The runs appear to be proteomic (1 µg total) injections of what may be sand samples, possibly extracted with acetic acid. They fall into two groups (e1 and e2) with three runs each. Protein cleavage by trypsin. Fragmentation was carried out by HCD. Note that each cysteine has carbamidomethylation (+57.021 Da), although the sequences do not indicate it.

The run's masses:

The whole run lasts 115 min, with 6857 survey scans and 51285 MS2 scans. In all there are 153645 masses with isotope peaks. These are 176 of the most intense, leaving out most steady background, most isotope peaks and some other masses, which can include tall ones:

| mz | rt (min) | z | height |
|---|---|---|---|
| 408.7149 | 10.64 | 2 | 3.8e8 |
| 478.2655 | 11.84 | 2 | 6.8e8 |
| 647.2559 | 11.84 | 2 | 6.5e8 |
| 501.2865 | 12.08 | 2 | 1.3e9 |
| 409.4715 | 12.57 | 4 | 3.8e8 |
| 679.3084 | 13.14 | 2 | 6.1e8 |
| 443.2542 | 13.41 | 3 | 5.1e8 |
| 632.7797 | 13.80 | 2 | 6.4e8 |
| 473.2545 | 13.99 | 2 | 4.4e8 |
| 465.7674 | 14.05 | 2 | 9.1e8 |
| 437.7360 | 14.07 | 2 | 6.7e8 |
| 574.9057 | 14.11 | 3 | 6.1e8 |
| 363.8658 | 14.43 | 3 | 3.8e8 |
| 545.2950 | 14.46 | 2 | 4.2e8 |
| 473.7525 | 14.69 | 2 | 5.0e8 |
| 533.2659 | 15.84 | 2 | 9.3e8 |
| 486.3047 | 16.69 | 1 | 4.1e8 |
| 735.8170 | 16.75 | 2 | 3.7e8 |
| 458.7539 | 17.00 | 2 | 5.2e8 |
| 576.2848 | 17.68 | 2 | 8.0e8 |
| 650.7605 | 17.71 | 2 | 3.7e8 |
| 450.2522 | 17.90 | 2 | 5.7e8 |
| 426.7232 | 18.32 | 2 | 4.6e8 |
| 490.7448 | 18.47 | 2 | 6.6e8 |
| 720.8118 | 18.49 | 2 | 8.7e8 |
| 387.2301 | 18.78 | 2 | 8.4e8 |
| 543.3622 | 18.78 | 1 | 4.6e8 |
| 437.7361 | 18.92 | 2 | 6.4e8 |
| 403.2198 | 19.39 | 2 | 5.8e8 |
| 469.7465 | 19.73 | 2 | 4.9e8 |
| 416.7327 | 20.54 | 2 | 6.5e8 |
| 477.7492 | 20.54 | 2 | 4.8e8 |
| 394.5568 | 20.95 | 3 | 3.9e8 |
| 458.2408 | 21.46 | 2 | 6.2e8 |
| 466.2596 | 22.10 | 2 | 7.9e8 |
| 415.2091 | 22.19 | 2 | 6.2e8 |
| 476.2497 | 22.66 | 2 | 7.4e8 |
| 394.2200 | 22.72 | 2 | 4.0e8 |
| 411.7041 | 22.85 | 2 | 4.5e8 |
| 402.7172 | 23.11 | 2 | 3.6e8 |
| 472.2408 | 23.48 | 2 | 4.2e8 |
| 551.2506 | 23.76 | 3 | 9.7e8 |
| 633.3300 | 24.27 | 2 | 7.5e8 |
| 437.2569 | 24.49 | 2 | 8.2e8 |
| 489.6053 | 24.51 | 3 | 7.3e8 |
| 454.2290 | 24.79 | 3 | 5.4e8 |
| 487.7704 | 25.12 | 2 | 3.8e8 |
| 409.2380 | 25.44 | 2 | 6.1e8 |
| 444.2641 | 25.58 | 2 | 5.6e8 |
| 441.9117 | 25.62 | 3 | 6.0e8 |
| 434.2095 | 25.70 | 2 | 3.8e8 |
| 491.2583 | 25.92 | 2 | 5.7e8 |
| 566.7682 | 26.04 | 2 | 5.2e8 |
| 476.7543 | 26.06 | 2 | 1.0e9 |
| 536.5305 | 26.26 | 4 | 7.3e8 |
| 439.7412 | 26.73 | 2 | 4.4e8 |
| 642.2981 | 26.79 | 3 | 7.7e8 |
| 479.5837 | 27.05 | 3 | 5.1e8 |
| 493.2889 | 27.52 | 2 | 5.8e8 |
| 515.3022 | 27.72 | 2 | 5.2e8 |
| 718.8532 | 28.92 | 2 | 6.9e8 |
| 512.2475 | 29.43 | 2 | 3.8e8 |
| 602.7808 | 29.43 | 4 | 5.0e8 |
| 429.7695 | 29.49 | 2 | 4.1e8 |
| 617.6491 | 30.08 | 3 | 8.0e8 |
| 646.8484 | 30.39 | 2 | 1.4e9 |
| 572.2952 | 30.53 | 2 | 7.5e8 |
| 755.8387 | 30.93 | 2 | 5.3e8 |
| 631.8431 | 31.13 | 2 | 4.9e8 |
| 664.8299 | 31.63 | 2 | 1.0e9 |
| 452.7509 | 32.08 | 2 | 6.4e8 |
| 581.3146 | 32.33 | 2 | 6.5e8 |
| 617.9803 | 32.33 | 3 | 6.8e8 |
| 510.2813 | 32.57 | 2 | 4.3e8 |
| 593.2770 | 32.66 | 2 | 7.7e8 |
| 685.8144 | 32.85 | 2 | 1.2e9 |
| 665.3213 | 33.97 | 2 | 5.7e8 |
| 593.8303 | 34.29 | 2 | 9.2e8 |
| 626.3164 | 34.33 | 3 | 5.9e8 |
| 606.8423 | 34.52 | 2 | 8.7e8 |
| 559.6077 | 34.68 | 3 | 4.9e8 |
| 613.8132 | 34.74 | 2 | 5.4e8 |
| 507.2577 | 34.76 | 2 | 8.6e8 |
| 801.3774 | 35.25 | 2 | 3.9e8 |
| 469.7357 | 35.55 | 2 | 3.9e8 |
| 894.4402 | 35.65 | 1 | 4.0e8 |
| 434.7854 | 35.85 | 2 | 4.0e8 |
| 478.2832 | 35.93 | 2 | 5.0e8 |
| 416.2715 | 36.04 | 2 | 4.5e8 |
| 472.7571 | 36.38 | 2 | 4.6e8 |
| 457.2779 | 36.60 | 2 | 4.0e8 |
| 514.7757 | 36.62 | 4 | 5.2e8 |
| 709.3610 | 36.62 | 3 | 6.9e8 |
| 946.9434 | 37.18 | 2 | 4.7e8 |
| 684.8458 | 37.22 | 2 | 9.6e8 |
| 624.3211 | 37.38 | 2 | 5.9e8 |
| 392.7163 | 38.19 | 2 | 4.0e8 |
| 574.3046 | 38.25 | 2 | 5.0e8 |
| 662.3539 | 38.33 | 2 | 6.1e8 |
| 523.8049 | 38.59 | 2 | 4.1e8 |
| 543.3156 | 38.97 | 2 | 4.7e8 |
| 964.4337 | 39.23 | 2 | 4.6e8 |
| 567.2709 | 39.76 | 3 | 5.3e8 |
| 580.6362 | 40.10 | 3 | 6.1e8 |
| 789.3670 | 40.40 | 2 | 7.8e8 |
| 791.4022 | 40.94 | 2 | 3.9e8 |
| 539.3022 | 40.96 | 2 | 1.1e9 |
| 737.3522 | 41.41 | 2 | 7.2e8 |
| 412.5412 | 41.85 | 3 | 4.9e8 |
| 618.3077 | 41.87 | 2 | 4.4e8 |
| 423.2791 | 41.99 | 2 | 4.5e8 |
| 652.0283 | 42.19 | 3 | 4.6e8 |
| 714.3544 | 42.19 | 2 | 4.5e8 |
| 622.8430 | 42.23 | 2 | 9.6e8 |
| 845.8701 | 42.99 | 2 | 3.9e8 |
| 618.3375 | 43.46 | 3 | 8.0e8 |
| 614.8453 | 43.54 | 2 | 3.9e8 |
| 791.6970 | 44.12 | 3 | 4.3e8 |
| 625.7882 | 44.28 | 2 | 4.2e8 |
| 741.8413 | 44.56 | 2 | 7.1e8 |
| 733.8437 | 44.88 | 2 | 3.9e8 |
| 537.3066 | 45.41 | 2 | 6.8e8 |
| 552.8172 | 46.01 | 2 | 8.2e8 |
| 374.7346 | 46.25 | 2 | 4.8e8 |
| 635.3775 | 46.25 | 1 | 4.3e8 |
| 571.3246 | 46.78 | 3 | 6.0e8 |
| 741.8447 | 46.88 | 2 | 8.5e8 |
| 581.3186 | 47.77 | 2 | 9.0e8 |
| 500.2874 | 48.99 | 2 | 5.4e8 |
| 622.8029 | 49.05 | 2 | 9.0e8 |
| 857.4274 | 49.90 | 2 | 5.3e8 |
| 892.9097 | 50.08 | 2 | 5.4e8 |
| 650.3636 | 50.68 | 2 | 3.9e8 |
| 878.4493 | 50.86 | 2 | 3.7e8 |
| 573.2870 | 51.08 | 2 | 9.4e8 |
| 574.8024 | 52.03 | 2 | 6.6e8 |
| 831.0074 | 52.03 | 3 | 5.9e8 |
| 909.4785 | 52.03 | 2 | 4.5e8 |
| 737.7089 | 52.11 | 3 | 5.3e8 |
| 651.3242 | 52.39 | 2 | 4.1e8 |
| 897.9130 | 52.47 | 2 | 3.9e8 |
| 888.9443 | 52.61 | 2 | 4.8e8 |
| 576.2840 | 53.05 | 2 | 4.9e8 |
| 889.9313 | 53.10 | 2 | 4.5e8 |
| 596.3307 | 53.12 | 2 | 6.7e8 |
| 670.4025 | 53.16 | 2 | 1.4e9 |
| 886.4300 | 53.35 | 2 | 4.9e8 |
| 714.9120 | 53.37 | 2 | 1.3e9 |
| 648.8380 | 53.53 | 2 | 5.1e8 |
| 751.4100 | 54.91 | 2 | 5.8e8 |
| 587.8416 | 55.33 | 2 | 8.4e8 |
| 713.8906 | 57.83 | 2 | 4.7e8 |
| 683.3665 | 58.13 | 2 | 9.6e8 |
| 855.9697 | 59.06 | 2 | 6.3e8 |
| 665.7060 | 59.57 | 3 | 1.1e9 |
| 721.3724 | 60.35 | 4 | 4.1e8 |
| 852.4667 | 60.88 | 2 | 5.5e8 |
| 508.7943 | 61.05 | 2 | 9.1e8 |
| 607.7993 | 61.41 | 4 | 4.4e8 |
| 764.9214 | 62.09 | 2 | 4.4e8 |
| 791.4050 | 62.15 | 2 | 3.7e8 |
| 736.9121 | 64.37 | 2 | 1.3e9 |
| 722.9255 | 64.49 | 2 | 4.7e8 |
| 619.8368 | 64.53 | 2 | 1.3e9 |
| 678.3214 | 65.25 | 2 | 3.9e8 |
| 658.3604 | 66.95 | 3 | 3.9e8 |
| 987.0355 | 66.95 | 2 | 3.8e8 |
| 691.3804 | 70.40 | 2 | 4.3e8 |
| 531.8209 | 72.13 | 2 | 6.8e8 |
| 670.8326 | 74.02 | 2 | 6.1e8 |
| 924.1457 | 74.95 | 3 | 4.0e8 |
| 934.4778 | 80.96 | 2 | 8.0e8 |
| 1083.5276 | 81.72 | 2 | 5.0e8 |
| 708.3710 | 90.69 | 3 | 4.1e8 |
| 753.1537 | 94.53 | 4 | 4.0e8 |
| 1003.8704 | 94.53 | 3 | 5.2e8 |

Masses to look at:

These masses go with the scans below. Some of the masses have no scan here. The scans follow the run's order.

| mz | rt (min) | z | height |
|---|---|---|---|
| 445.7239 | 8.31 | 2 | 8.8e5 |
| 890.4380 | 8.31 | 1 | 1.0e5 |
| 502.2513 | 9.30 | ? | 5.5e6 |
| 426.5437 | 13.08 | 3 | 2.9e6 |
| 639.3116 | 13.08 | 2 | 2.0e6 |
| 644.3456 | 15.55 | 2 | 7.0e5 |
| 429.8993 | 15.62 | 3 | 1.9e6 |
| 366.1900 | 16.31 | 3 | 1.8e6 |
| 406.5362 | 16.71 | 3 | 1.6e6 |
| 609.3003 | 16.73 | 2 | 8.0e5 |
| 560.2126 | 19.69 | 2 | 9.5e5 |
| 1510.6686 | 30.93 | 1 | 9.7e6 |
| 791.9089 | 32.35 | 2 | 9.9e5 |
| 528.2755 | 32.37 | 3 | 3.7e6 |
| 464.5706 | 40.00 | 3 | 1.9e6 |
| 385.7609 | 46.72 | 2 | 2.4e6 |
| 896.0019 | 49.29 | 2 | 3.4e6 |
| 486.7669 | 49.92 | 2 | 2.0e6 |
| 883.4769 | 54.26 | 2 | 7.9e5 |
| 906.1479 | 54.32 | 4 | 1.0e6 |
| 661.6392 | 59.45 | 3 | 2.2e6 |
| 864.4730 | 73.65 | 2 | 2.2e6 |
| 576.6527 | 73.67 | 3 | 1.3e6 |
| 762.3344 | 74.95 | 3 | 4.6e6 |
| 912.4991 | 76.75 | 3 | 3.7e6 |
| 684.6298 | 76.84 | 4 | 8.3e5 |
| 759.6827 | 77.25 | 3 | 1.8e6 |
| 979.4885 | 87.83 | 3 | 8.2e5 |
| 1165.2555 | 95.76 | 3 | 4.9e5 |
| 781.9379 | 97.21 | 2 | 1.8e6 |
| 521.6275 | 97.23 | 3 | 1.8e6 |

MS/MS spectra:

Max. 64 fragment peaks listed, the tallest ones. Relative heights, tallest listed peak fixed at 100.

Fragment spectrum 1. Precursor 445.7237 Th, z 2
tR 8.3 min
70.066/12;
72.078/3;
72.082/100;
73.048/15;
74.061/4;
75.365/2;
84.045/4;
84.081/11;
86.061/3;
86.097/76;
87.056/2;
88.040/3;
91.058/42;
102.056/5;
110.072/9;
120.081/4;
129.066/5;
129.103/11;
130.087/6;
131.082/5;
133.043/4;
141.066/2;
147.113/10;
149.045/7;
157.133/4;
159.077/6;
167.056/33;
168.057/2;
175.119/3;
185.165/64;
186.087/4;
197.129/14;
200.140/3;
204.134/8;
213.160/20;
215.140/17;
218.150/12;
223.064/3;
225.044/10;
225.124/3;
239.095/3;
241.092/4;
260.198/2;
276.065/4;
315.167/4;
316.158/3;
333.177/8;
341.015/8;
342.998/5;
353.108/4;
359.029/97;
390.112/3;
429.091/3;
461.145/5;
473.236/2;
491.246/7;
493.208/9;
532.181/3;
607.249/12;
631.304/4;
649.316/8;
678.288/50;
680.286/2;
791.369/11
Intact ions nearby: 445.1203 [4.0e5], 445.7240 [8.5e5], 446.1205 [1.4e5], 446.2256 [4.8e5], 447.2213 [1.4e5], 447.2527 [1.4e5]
Interpreted peaks:
72.082  imm(V)
84.081  imm(K-NH3)
86.097  imm(L/I)
87.056  imm(N)
88.040  imm(D)
129.103  y1-H2O
130.087  y1-NH3
133.043  imm(C(cam))
147.113  y1
185.165  a2
186.087  int AN
200.140  y2-H2O
213.160  b2
218.150  y2
276.065  int CD
315.167  y3-H2O
333.177  y3
461.145  int ANCD
493.208  y4
607.249  y5
678.288  y6
791.369  y7
Putative peptide: VLANCDAK
Est. probability: 99%

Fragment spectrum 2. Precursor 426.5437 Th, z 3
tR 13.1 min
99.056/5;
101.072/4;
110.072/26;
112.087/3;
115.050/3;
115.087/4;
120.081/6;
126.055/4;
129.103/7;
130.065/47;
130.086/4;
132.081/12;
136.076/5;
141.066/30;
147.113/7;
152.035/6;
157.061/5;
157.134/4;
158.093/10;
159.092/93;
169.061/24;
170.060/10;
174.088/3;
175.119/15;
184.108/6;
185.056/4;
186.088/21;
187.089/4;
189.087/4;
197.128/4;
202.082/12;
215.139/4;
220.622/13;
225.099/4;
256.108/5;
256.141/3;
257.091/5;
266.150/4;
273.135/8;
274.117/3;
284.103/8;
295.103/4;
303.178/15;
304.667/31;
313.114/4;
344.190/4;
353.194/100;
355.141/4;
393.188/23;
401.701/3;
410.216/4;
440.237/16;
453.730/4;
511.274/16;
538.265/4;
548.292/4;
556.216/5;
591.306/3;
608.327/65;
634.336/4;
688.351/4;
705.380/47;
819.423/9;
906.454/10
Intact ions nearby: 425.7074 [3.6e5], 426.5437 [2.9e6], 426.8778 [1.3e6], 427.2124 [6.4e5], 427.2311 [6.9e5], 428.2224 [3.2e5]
Interpreted peaks:
110.072  imm(H)
112.087  imm(R-NH3)
158.093  a2
159.092  imm(W)
169.061  b2-NH3
174.088  int SN-CO
175.119  y1
186.088  b2
187.089  b2 iso1
202.082  int SN
220.622  y4(2+)
256.108  int WS-H2O
256.141  y5(2+)
266.150  int PPA
274.117  int WS
303.178  y3
304.667  y6(2+)
353.194  y7(2+)
355.141  b3-NH3
401.701  y8-NH3(2+)
410.216  y8(2+)
440.237  y4
453.730  y9(2+)
511.274  y5
556.216  b5-NH3
591.306  y6-NH3
608.327  y6
688.351  y7-NH3
705.380  y7
819.423  y8
906.454  y9
Putative peptide: ANWSNPPAHGAR
Est. probability: 99%

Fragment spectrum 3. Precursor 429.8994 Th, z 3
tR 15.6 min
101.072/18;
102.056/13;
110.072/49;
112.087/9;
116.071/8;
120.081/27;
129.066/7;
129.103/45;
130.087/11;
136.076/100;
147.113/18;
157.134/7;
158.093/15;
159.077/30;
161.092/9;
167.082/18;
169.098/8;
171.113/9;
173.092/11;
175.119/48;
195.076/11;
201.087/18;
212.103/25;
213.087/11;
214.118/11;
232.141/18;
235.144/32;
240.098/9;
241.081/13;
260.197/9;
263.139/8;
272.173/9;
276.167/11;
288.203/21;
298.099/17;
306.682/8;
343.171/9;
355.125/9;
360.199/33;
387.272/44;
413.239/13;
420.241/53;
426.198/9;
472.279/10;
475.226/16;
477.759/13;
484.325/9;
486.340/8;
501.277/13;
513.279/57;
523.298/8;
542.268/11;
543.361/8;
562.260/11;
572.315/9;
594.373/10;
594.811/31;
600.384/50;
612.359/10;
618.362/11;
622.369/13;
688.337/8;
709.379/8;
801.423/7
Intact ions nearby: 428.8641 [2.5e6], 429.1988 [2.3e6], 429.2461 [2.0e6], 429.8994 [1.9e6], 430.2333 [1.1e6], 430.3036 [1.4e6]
Interpreted peaks:
102.056  imm(E)
112.087  imm(R-NH3)
136.076  imm(Y)
158.093  y1-NH3
175.119  y1
235.144  a2
263.139  b2
272.173  y2
306.682  y5(2+)
413.239  y7(2+)
477.759  y8(2+)
513.279  y9(2+)
594.811  y10(2+)
612.359  y5
709.379  y6-NH3
Putative peptide: VYAEVNPSRPR
Est. probability: 99%

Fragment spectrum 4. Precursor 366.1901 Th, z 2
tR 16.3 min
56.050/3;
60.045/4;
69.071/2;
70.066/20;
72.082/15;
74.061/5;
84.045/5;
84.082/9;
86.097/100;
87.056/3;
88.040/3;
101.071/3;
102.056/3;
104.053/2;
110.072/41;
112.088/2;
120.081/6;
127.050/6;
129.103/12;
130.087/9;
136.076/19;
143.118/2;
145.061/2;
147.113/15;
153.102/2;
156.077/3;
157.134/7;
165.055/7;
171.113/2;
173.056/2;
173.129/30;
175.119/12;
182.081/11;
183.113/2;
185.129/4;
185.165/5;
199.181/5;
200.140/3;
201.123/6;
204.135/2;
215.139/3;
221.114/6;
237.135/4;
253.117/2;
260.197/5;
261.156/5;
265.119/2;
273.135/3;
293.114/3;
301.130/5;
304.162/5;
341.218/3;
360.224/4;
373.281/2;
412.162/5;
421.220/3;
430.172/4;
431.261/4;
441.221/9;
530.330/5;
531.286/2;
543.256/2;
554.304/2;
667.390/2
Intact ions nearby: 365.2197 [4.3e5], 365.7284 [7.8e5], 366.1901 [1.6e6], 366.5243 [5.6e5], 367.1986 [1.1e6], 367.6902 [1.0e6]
Interpreted peaks: none made
Putative peptide: unassigned

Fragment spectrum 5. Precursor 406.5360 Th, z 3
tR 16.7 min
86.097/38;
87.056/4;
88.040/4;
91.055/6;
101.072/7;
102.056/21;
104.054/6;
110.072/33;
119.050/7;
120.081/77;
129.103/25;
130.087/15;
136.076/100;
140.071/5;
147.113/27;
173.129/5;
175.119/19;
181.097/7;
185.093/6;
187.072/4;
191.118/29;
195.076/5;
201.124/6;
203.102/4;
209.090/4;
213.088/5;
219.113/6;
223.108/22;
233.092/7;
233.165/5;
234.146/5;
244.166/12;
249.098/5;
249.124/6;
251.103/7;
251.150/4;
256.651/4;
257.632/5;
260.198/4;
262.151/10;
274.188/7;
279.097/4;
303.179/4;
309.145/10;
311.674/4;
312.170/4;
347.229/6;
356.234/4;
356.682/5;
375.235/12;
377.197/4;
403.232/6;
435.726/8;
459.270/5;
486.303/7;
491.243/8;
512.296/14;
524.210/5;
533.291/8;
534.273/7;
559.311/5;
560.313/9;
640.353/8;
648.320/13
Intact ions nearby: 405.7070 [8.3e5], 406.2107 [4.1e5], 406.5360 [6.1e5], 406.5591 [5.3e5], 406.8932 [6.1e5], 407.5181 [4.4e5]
Interpreted peaks:
86.097  imm(L/I)
101.072  imm(Q)
102.056  imm(E)
110.072  imm(H)
120.081  imm(F)
175.119  y1
191.118  a2
219.113  b2
256.651  y4(2+)
262.151  y2
311.674  y5-H2O(2+)
312.170  y5-NH3(2+)
375.235  y3
435.726  y7(2+)
491.243  y8-H2O(2+)
512.296  y4
640.353  y5
Putative peptide: AFETEQHLSR
Est. probability: 99%

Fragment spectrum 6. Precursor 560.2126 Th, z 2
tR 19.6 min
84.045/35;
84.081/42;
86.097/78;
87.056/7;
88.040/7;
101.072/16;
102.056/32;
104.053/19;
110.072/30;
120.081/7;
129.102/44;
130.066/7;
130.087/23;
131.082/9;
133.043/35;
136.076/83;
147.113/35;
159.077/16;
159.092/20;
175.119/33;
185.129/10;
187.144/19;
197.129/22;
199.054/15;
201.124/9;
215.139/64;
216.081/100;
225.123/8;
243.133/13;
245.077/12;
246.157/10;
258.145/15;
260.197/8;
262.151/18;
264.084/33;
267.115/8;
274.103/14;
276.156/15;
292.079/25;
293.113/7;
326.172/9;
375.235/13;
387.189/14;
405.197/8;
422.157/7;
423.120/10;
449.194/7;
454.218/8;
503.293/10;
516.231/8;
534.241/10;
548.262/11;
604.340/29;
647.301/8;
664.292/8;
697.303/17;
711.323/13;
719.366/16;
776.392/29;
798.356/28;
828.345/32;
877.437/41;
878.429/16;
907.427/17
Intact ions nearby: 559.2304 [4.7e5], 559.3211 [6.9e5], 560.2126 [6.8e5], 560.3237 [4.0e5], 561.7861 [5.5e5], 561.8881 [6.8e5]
Interpreted peaks:
84.045  imm(E-H2O)
84.081  imm(K-NH3)
102.056  imm(E)
104.053  imm(M)
129.102  y1-H2O
130.087  y1-NH3
133.043  a1
136.076  imm(Y)
147.113  y1
258.145  y2-H2O
264.084  a2
276.156  y2
292.079  b2
387.189  y3-H2O
405.197  y3
422.157  int YEE
423.120  b3
516.231  y4-H2O
534.241  y4
697.303  y5
828.345  y6
Putative peptide: CMMYEEEK
Est. probability: 99%
Probably mixed in: ELTGDTQLSR (2+, m/z 560.29): y1 175.119, b2 243.133, y2 262.151, y3 375.235, y4 503.293, y5 604.340, y6 719.366, y7 776.392, y8 877.437

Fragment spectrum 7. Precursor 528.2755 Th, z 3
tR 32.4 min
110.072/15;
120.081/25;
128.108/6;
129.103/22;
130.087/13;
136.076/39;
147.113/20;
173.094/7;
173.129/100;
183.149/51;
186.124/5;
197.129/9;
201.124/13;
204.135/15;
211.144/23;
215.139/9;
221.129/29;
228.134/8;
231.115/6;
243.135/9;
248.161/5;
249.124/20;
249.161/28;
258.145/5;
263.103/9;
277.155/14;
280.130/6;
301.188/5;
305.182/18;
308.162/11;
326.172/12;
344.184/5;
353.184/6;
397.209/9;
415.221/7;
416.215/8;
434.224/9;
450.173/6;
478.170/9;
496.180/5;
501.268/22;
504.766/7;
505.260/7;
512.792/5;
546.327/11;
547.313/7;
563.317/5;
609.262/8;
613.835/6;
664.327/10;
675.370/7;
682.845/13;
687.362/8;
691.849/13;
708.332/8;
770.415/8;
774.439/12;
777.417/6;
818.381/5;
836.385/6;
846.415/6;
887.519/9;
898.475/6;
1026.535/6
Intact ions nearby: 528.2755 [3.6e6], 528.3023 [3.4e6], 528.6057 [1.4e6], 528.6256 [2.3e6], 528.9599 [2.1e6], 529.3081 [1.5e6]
Interpreted peaks:
110.072  imm(H)
129.103  y1-H2O
130.087  y1-NH3
147.113  y1
173.129  a2
186.124  y2-H2O
201.124  b2
204.135  y2
305.182  y3
326.172  int IET-H2O
344.184  int IET
416.215  y4-H2O
434.224  y4
496.180  int ENDH
512.792  y9(2+)
547.313  y5
675.370  y6
682.845  y12-H2O(2+)
691.849  y12(2+)
774.439  y7
887.519  y8
Putative peptide: SIENDHLVQIETGK
Est. probability: 99%

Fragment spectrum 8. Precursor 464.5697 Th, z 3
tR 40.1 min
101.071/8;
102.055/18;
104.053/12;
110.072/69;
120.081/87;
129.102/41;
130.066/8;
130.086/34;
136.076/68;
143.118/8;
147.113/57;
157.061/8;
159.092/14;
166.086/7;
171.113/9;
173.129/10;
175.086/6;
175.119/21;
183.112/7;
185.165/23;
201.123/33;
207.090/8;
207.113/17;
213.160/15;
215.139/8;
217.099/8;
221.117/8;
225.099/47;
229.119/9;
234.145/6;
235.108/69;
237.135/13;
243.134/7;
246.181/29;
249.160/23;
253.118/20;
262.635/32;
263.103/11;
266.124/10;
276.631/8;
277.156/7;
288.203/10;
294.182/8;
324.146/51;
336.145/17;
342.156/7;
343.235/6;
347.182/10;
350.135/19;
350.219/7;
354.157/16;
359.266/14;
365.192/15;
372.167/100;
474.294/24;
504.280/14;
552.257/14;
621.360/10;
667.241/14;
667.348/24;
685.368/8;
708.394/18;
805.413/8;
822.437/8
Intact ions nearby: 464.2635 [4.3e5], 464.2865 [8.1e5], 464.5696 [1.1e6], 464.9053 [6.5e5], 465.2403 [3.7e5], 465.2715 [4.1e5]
Interpreted peaks:
110.072  imm(H)
120.081  imm(F)
129.102  y1-H2O
130.086  y1-NH3
147.113  y1
185.165  int IV-CO
201.123  int DI-CO
207.090  b2-H2O
207.113  int SF-CO
213.160  int IV
217.099  int SF-H2O
225.099  b2
229.119  int DI
235.108  int SF
246.181  y2
263.103  int FD
276.631  b5-H2O(2+)
350.135  int SFD
354.157  b3-H2O
359.266  y3
372.167  b3
474.294  y4
552.257  b5-H2O
621.360  y5
708.394  y6
805.413  y7-NH3
822.437  y7
Putative peptide: HSFPTNSFDIVK
Est. probability: 99%

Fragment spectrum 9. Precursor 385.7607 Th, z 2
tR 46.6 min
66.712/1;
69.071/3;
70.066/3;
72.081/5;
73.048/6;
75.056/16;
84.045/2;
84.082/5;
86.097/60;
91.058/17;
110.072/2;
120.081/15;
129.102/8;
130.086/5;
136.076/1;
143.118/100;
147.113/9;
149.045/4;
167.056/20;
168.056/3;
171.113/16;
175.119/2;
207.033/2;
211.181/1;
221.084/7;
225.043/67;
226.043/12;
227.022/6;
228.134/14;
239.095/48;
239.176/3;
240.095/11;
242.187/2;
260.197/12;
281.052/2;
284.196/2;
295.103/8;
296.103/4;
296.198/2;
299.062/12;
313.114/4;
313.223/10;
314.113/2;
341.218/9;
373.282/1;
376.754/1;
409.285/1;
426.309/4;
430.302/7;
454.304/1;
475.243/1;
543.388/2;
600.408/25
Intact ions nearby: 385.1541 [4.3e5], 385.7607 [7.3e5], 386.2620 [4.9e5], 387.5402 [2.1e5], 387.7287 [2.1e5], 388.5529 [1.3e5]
Interpreted peaks:
84.082  imm(K-NH3)
86.097  imm(L/I)
129.102  y1-H2O
130.086  y1-NH3
143.118  a2
147.113  y1
171.113  b2
228.134  b3
242.187  y2-H2O
260.197  y2
284.196  int IGL
313.223  a4
341.218  b4
373.282  y3
376.754  p-H2O(2+)
430.302  y4
543.388  y5
600.408  y6
Putative peptide: GIGLGLLK
Est. probability: 99%

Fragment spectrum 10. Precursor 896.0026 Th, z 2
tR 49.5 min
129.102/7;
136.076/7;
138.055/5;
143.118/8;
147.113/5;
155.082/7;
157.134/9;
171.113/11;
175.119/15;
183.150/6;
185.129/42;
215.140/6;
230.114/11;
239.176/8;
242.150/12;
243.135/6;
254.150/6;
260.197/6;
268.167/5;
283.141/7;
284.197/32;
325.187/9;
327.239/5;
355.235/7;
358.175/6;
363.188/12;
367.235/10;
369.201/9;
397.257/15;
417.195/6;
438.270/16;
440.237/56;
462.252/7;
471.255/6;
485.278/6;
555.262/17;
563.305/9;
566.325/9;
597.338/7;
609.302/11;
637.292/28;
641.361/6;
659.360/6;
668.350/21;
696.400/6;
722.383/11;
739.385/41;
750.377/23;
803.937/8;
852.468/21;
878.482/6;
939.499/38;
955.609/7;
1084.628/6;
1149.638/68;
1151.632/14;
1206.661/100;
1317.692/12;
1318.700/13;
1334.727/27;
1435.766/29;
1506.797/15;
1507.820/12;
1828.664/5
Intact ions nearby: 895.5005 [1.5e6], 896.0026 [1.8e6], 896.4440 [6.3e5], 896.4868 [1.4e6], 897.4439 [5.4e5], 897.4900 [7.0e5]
Interpreted peaks:
143.118  int AV-CO
155.082  int GP
157.134  a2
171.113  int AV
175.119  y1
185.129  b2
230.114  int TQ
242.150  int AVA
268.167  int GPI
283.141  int QGP
284.197  b3
327.239  a4
355.235  b4
358.175  int ATQG
369.201  y3
438.270  b5-H2O
440.237  y4
555.262  y5
566.325  b6-H2O
641.361  b7
668.350  y6
739.385  y7
852.468  y8
939.499  y9
1149.638  y11
1206.661  y12
1317.692  y13-NH3
1318.700  y13-NH3 iso1
1334.727  y13
1435.766  y14
1506.797  y15
Putative peptide: IAVATQGPISIAIDAGHR with an M+1 precursor
Est. probability: 90%

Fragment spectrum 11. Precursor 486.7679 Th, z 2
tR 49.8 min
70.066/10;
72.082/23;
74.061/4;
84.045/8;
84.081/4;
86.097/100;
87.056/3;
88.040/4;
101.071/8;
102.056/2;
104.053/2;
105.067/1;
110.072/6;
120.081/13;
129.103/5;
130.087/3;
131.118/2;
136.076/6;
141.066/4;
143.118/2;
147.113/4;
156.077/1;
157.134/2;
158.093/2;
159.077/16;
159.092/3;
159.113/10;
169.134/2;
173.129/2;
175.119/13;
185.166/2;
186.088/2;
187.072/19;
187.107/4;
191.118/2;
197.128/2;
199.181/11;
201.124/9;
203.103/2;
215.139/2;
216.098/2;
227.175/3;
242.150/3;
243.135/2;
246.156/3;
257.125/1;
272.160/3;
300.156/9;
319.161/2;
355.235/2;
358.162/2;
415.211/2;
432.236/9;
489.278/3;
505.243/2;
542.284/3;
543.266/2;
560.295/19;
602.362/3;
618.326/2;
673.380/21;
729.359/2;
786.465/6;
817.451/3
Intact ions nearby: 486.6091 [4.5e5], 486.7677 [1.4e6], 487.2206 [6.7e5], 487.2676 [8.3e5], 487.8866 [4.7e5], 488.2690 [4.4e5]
Interpreted peaks:
84.045  imm(Q-NH3)
86.097  imm(L/I)
88.040  a1
101.071  imm(Q)
158.093  y1-NH3
159.077  a2
159.092  imm(W)
175.119  y1
187.072  b2
199.181  int LL-CO
227.175  int LL
242.150  int LQ
246.156  y2
272.160  a3
300.156  b3
355.235  int LLQ
415.211  y3-NH3
432.236  y3
542.284  y4-H2O
543.266  y4-NH3
560.295  y4
673.380  y5
786.465  y6
Putative peptide: DALLQWAR
Est. probability: 99%

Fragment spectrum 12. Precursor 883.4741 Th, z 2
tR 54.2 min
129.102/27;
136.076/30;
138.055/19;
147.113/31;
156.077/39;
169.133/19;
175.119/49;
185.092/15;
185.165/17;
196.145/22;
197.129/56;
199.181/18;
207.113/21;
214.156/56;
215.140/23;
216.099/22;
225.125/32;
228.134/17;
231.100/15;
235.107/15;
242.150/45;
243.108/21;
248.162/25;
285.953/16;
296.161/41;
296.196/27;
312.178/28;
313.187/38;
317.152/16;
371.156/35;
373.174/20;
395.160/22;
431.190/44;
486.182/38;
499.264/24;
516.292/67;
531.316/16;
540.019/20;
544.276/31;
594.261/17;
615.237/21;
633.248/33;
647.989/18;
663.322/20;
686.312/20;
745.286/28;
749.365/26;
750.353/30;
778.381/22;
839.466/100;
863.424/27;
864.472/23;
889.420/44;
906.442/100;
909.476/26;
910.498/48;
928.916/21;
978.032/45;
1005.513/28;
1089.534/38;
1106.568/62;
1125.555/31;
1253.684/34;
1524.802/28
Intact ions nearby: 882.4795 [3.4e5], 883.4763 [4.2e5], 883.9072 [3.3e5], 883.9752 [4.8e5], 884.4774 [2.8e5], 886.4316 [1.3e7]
Interpreted peaks:
156.077  y1
214.156  a2
225.125  b2-NH3
242.150  b2
243.108  y2
296.161  b3-NH3
296.196  int PVV
313.187  b3
373.174  int AAET
431.190  y4
544.276  y5
839.466  y8
909.476  b9-H2O
910.498  y9
1106.568  b11-NH3
1253.684  y12
1524.802  y15
Putative peptide: QLAAETELAPVVLSTSH
Est. probability: 99%

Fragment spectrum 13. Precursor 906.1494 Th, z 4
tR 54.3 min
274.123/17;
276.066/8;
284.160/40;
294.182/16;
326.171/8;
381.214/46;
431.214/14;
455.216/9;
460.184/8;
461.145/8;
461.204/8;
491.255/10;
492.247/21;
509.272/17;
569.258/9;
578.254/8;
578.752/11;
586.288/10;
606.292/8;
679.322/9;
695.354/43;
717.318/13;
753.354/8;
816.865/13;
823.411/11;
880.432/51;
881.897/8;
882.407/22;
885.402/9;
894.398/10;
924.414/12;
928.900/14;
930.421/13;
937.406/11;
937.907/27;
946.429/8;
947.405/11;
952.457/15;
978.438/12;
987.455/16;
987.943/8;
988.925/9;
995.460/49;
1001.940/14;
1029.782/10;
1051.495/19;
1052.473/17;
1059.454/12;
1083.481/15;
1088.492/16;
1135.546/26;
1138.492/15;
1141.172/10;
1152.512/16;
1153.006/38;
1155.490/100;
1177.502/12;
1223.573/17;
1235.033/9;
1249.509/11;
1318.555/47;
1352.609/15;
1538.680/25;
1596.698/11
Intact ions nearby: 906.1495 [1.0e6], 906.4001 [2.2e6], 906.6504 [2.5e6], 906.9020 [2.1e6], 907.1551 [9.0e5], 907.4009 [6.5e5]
Interpreted peaks:
276.066  int CD
284.160  b3-H2O
294.182  y2
326.171  int PDI
381.214  y3
431.214  b4
455.216  int PDIE
461.145  int CDGQ
461.204  int WHH
492.247  y4-NH3
509.272  y4
569.258  int PDIEN
578.254  y9(2+)
578.752  y9(2+) iso1
695.354  y5
823.411  y6
880.432  y7
978.438  y8-NH3
995.460  y8
1088.492  b20(2+)
1152.512  b21(2+)
1153.006  b21(2+) iso1
1155.490  y9
1318.555  y10
Putative peptide: TTVESGSGGEELWHHPDIENQYCDGQWQSFK
Est. probability: 90%

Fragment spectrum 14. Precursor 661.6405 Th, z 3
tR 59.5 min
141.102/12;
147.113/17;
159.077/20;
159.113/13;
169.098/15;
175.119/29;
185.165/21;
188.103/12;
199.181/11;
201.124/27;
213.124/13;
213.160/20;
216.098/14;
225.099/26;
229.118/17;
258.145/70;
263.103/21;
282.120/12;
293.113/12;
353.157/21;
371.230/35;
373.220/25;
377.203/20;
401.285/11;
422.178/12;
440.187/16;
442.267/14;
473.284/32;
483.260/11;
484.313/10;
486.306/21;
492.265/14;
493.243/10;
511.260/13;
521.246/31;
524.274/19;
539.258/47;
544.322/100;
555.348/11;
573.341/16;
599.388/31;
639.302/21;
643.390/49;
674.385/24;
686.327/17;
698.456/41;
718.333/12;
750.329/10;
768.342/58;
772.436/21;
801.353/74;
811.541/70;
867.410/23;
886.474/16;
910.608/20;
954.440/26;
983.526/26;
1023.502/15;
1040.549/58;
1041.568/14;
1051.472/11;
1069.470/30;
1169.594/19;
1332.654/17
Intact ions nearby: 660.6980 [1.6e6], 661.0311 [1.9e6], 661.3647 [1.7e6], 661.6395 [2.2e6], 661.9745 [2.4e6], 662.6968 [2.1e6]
Interpreted peaks:
147.113  y1
216.098  int GAS
225.099  b2
258.145  y2-H2O
282.120  b3
353.157  b4
377.203  y3
422.178  b5-H2O
440.187  b5
511.260  a6
521.246  b6-H2O
524.274  y4
539.258  b6
639.302  y5
686.327  b7
750.329  y6-H2O
768.342  y6
801.353  b8
867.410  y7
954.440  y8
1069.470  y9
Putative peptide: SHGASVFDIDSVEDFTEK
Est. probability: 99%

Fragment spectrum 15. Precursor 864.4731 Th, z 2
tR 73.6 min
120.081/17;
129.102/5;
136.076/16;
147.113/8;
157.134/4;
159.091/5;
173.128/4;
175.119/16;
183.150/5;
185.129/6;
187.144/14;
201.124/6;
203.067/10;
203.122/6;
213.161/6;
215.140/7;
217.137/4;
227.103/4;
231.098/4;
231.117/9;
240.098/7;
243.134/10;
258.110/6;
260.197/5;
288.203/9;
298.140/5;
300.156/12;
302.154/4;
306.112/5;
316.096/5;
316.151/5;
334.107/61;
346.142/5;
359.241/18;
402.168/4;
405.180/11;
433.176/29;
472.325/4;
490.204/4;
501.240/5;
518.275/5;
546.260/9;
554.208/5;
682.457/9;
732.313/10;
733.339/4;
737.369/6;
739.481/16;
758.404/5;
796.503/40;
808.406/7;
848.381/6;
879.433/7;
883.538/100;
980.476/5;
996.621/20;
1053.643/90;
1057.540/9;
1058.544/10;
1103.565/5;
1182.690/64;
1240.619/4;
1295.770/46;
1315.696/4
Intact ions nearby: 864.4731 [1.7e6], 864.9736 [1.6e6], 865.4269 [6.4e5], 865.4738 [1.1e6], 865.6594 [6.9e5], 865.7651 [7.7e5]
Interpreted peaks:
157.134  int LA-CO
173.128  int IS-CO
175.119  y1
185.129  int LA
201.124  int IS
203.067  b2
203.122  int MV-CO
213.161  int VL
215.140  int LE-CO
231.117  int MV
243.134  int LE
288.203  y2
300.156  int LEG
306.112  a3
316.096  b3-H2O
334.107  b3
346.142  int DMV
359.241  y3
405.180  a4
433.176  b4
472.325  y4
546.260  b5
682.457  y6
739.481  y7
796.503  y8
883.538  y9
996.621  y10
1053.643  y11
1182.690  y12
1295.770  y13
Putative peptide: SDMVLEGISGGPLLALR
Est. probability: 99%

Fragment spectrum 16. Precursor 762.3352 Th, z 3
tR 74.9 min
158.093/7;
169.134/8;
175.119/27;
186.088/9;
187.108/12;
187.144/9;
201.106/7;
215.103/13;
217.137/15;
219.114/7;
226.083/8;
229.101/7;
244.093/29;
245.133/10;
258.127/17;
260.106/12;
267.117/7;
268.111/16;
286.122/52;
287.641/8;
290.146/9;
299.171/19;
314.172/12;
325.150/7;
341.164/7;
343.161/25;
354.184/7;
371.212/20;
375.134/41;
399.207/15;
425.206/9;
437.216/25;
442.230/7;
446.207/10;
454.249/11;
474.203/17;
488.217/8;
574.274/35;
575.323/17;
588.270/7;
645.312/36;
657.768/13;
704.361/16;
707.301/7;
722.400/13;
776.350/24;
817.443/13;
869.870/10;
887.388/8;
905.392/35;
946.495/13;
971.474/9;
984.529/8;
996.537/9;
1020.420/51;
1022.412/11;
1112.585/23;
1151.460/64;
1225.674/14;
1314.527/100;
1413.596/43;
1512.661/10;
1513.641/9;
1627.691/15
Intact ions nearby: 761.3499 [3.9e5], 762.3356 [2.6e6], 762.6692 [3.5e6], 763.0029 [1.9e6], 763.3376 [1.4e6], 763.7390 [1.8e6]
Interpreted peaks:
158.093  y1-NH3
175.119  y1
187.108  int DV-CO
201.106  int PM-CO
215.103  int DV
217.137  int ML-CO
219.114  y3(2+)
229.101  int PM
244.093  int QD
245.133  int ML
258.127  a3
260.106  int MQ
268.111  b3-H2O
286.122  b3
287.641  y4(2+)
290.146  y2
314.172  int DVV
343.161  int QDV
371.212  a4
375.134  int MQD
399.207  b4
437.216  y3
442.230  int QDVV
474.203  int MQDV
488.217  int LMQD
574.274  y4
645.312  y5
657.768  y10(2+)
707.301  y11(2+)
776.350  y6
869.870  y14-NH3(2+)
887.388  y7-H2O
905.392  y7
971.474  b9
1020.420  y8
1151.460  y9
1314.527  y10
1413.596  y11
1512.661  y12
1627.691  y13
Putative peptide: GPMLMQDVVYMDEMAHFDR
Est. probability: 99%

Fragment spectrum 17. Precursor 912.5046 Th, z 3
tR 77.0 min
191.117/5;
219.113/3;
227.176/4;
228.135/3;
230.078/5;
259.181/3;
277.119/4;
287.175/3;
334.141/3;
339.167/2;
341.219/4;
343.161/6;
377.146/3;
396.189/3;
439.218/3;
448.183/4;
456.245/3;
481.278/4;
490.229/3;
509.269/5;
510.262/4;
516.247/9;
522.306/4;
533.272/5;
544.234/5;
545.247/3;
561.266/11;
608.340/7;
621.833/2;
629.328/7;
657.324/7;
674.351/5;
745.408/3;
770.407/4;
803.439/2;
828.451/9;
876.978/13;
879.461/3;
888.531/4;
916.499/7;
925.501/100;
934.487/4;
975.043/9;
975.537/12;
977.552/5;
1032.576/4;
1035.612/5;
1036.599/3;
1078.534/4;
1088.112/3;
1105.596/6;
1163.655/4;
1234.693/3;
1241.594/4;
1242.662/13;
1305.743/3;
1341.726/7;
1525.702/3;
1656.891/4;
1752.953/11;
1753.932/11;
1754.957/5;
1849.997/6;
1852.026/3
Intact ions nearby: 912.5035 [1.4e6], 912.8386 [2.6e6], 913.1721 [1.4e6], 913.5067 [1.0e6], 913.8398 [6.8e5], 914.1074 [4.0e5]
Interpreted peaks:
191.117  a2
219.113  b2
227.176  int LL
228.135  int NL
230.078  int DN
334.141  b3
339.167  int PPGS
341.219  int NLL
343.161  int DNL
377.146  int FDN
396.189  int PPGSG
448.183  b4
456.245  int DNLL
490.229  int FDNL
509.269  int PPGSGI
522.306  y4
533.272  a5
544.234  b5-NH3
561.266  b5
621.833  y10(2+)
657.324  b6-NH3
674.351  b6
770.407  b7-NH3
828.451  y15(2+)
876.978  y16(2+)
916.499  y17-H2O(2+)
925.501  y17(2+)
975.043  y18(2+)
975.537  y18(2+) iso1
977.552  y8
1088.112  y20(2+)
1105.596  y9
1242.662  y10
1341.726  y11
1752.953  y16
1849.997  y17
Putative peptide: AFDNLLIVPPGSGIVHQVNLEYLAR
Est. probability: 99%

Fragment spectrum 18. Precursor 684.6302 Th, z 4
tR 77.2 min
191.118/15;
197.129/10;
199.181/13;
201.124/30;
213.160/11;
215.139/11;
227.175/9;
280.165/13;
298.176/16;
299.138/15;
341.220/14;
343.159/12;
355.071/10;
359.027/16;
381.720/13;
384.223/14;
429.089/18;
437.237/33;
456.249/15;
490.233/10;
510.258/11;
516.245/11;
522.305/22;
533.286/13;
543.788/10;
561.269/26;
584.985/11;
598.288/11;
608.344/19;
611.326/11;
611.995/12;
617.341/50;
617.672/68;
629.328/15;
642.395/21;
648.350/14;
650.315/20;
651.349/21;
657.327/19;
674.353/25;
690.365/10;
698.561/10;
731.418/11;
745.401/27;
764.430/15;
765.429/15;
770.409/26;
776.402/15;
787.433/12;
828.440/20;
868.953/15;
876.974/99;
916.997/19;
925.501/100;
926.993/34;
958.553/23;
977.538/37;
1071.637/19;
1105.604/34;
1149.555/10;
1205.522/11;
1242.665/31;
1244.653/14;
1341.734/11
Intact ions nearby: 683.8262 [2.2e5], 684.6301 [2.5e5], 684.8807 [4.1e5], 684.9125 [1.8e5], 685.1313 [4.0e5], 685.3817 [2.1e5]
Same neutral mass as scan 17, in a different charge state and at about the same time. The peaks in common include scan 17's y4, y8, y9, y10, y11, y15(2+), y16(2+) and y17(2+).
Interpreted peaks:
191.118  a2
197.129  int VP
199.181  int LL-CO
213.160  int IV
227.175  int LL
299.138  int PGSG
341.220  int NLL
343.159  int DNL
456.249  int DNLL
490.233  int FDNL
522.305  y4
561.269  b5
584.985  y16(3+)
617.341  y17(3+)
617.672  y17(3+) iso1
651.349  y5
657.327  b6-NH3
674.353  b6
764.430  y6
770.409  b7-NH3
787.433  b7
828.440  y15(2+)
876.974  y16(2+)
916.997  y17-NH3(2+)
925.501  y17(2+)
977.538  y8
1105.604  y9
1242.665  y10
1341.734  y11
Putative peptide: AFDNLLIVPPGSGIVHQVNLEYLAR
Est. probability: 99%

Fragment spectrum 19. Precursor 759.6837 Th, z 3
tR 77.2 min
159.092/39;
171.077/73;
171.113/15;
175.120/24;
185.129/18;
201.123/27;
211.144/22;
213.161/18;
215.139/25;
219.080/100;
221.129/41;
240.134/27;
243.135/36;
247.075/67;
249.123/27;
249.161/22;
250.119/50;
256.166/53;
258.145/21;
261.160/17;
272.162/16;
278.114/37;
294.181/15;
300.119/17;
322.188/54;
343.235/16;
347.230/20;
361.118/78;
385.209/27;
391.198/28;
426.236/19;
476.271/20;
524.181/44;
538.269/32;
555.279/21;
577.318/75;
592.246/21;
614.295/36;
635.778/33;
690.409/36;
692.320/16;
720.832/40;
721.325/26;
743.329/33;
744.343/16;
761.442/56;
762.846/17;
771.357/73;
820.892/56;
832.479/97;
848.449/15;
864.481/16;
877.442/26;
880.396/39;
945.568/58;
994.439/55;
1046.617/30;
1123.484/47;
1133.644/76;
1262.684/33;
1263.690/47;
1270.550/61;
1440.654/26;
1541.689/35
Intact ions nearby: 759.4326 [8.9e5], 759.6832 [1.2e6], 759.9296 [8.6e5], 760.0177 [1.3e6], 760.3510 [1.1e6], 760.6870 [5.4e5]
Interpreted peaks:
171.113  int GL
175.120  y1
201.123  int VT
213.161  int IV
219.080  a2
240.134  int VTG-H2O
247.075  b2
250.119  int NY-CO
258.145  int VTG
261.160  int LF
272.162  int TGL
278.114  int NY
322.188  y2
361.118  b3
391.198  int NYI
524.181  b4
614.295  y4
635.778  y9(2+)
692.320  y10(2+)
720.832  y11(2+)
743.329  y5
762.846  y12-NH3(2+)
771.357  y12(2+)
820.892  y13(2+)
877.442  y14(2+)
880.396  y6
994.439  y7
1123.484  y8
1270.550  y9
1440.654  y11
1541.689  y12
Putative peptide: DMNYIVTGLFENHEYEFR
Est. probability: 99%

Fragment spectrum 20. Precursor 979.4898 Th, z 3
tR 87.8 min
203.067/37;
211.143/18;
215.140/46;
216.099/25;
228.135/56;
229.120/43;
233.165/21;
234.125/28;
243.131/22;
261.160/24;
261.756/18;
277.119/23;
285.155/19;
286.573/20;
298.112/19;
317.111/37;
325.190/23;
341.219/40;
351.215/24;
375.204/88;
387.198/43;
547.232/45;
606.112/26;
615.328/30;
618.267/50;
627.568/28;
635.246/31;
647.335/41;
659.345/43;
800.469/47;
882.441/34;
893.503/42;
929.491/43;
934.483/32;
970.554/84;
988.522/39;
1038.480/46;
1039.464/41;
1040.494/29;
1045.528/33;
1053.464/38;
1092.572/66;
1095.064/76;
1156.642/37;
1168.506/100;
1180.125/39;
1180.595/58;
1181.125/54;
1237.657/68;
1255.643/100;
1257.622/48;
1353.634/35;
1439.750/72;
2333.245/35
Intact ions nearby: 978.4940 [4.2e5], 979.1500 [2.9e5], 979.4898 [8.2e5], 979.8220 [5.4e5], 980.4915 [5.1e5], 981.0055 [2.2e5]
Interpreted peaks:
203.067  b2
228.135  int GGL
285.155  int NGI
317.111  b3
341.219  int GGLI
635.246  b6
800.469  y8
929.491  y9
1045.528  y19(2+)
1092.572  y10
1095.064  y20(2+)
1180.125  y22(2+)
1255.643  y11
1439.750  y13
Putative peptide: DSNFNGIVDLVEGHALYYEGEGGLIVR
Est. probability: 90%

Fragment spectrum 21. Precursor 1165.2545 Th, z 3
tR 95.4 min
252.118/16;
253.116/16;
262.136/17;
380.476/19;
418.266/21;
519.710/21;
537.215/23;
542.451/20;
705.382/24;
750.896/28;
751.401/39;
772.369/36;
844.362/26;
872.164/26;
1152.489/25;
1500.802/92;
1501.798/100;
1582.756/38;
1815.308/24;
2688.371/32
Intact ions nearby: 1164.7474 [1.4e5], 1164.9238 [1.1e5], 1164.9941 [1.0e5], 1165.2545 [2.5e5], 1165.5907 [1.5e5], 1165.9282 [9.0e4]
Interpreted peaks: none made
Putative peptide: not identified

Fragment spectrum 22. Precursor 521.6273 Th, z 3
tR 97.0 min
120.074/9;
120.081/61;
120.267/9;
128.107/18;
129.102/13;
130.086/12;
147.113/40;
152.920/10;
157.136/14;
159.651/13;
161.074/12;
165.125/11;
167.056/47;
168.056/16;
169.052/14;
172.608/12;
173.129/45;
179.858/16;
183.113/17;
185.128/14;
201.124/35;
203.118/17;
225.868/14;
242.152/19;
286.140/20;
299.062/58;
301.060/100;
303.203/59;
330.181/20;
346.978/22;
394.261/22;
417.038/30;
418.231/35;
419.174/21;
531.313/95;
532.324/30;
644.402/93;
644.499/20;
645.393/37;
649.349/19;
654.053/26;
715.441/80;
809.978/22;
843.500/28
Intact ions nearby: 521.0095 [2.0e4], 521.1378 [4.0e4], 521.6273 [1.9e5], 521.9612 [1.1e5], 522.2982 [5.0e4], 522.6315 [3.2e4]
Interpreted peaks:
120.081  imm(F)
129.102  y1-H2O
130.086  y1-NH3
147.113  y1
157.136  int LA-CO
173.129  a2
183.113  b2-H2O
185.128  int LA
201.124  b2
242.152  int GLA
286.140  int LDG
303.203  y3
330.181  b3-H2O
418.231  y4
531.313  y5
644.402  y6
649.349  b6
715.441  y7
843.500  y8
Putative peptide: VTFMGLAQALLDGVK
Est. probability: 99%

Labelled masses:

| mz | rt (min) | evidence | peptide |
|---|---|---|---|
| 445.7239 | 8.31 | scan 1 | VLANCDAK |
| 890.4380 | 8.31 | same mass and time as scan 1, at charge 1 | VLANCDAK |
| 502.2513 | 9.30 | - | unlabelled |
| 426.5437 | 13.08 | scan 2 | ANWSNPPAHGAR |
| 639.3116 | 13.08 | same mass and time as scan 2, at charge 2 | ANWSNPPAHGAR |
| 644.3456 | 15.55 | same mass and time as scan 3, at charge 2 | VYAEVNPSRPR |
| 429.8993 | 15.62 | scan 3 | VYAEVNPSRPR |
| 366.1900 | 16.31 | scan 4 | unlabelled |
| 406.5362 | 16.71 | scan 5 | AFETEQHLSR |
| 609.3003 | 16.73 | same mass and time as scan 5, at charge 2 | AFETEQHLSR |
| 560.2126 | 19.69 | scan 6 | CMMYEEEK |
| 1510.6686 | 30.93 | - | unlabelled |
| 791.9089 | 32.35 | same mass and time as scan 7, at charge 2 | SIENDHLVQIETGK |
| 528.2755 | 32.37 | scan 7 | SIENDHLVQIETGK |
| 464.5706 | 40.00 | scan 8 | HSFPTNSFDIVK |
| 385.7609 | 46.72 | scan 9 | GIGLGLLK |
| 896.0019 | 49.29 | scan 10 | IAVATQGPISIAIDAGHR with an M+1 precursor |
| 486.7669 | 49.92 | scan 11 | DALLQWAR |
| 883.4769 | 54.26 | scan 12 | QLAAETELAPVVLSTSH |
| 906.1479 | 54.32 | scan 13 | TTVESGSGGEELWHHPDIENQYCDGQWQSFK |
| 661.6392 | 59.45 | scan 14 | SHGASVFDIDSVEDFTEK |
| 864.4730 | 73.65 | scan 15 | SDMVLEGISGGPLLALR |
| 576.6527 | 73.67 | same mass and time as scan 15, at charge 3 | SDMVLEGISGGPLLALR |
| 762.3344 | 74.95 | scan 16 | GPMLMQDVVYMDEMAHFDR |
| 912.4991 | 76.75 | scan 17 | AFDNLLIVPPGSGIVHQVNLEYLAR |
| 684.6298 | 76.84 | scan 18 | AFDNLLIVPPGSGIVHQVNLEYLAR |
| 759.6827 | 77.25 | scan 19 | DMNYIVTGLFENHEYEFR |
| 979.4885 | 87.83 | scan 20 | DSNFNGIVDLVEGHALYYEGEGGLIVR |
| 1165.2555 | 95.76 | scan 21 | unlabelled |
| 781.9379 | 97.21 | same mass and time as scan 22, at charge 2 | VTFMGLAQALLDGVK |
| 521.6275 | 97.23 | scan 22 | VTFMGLAQALLDGVK |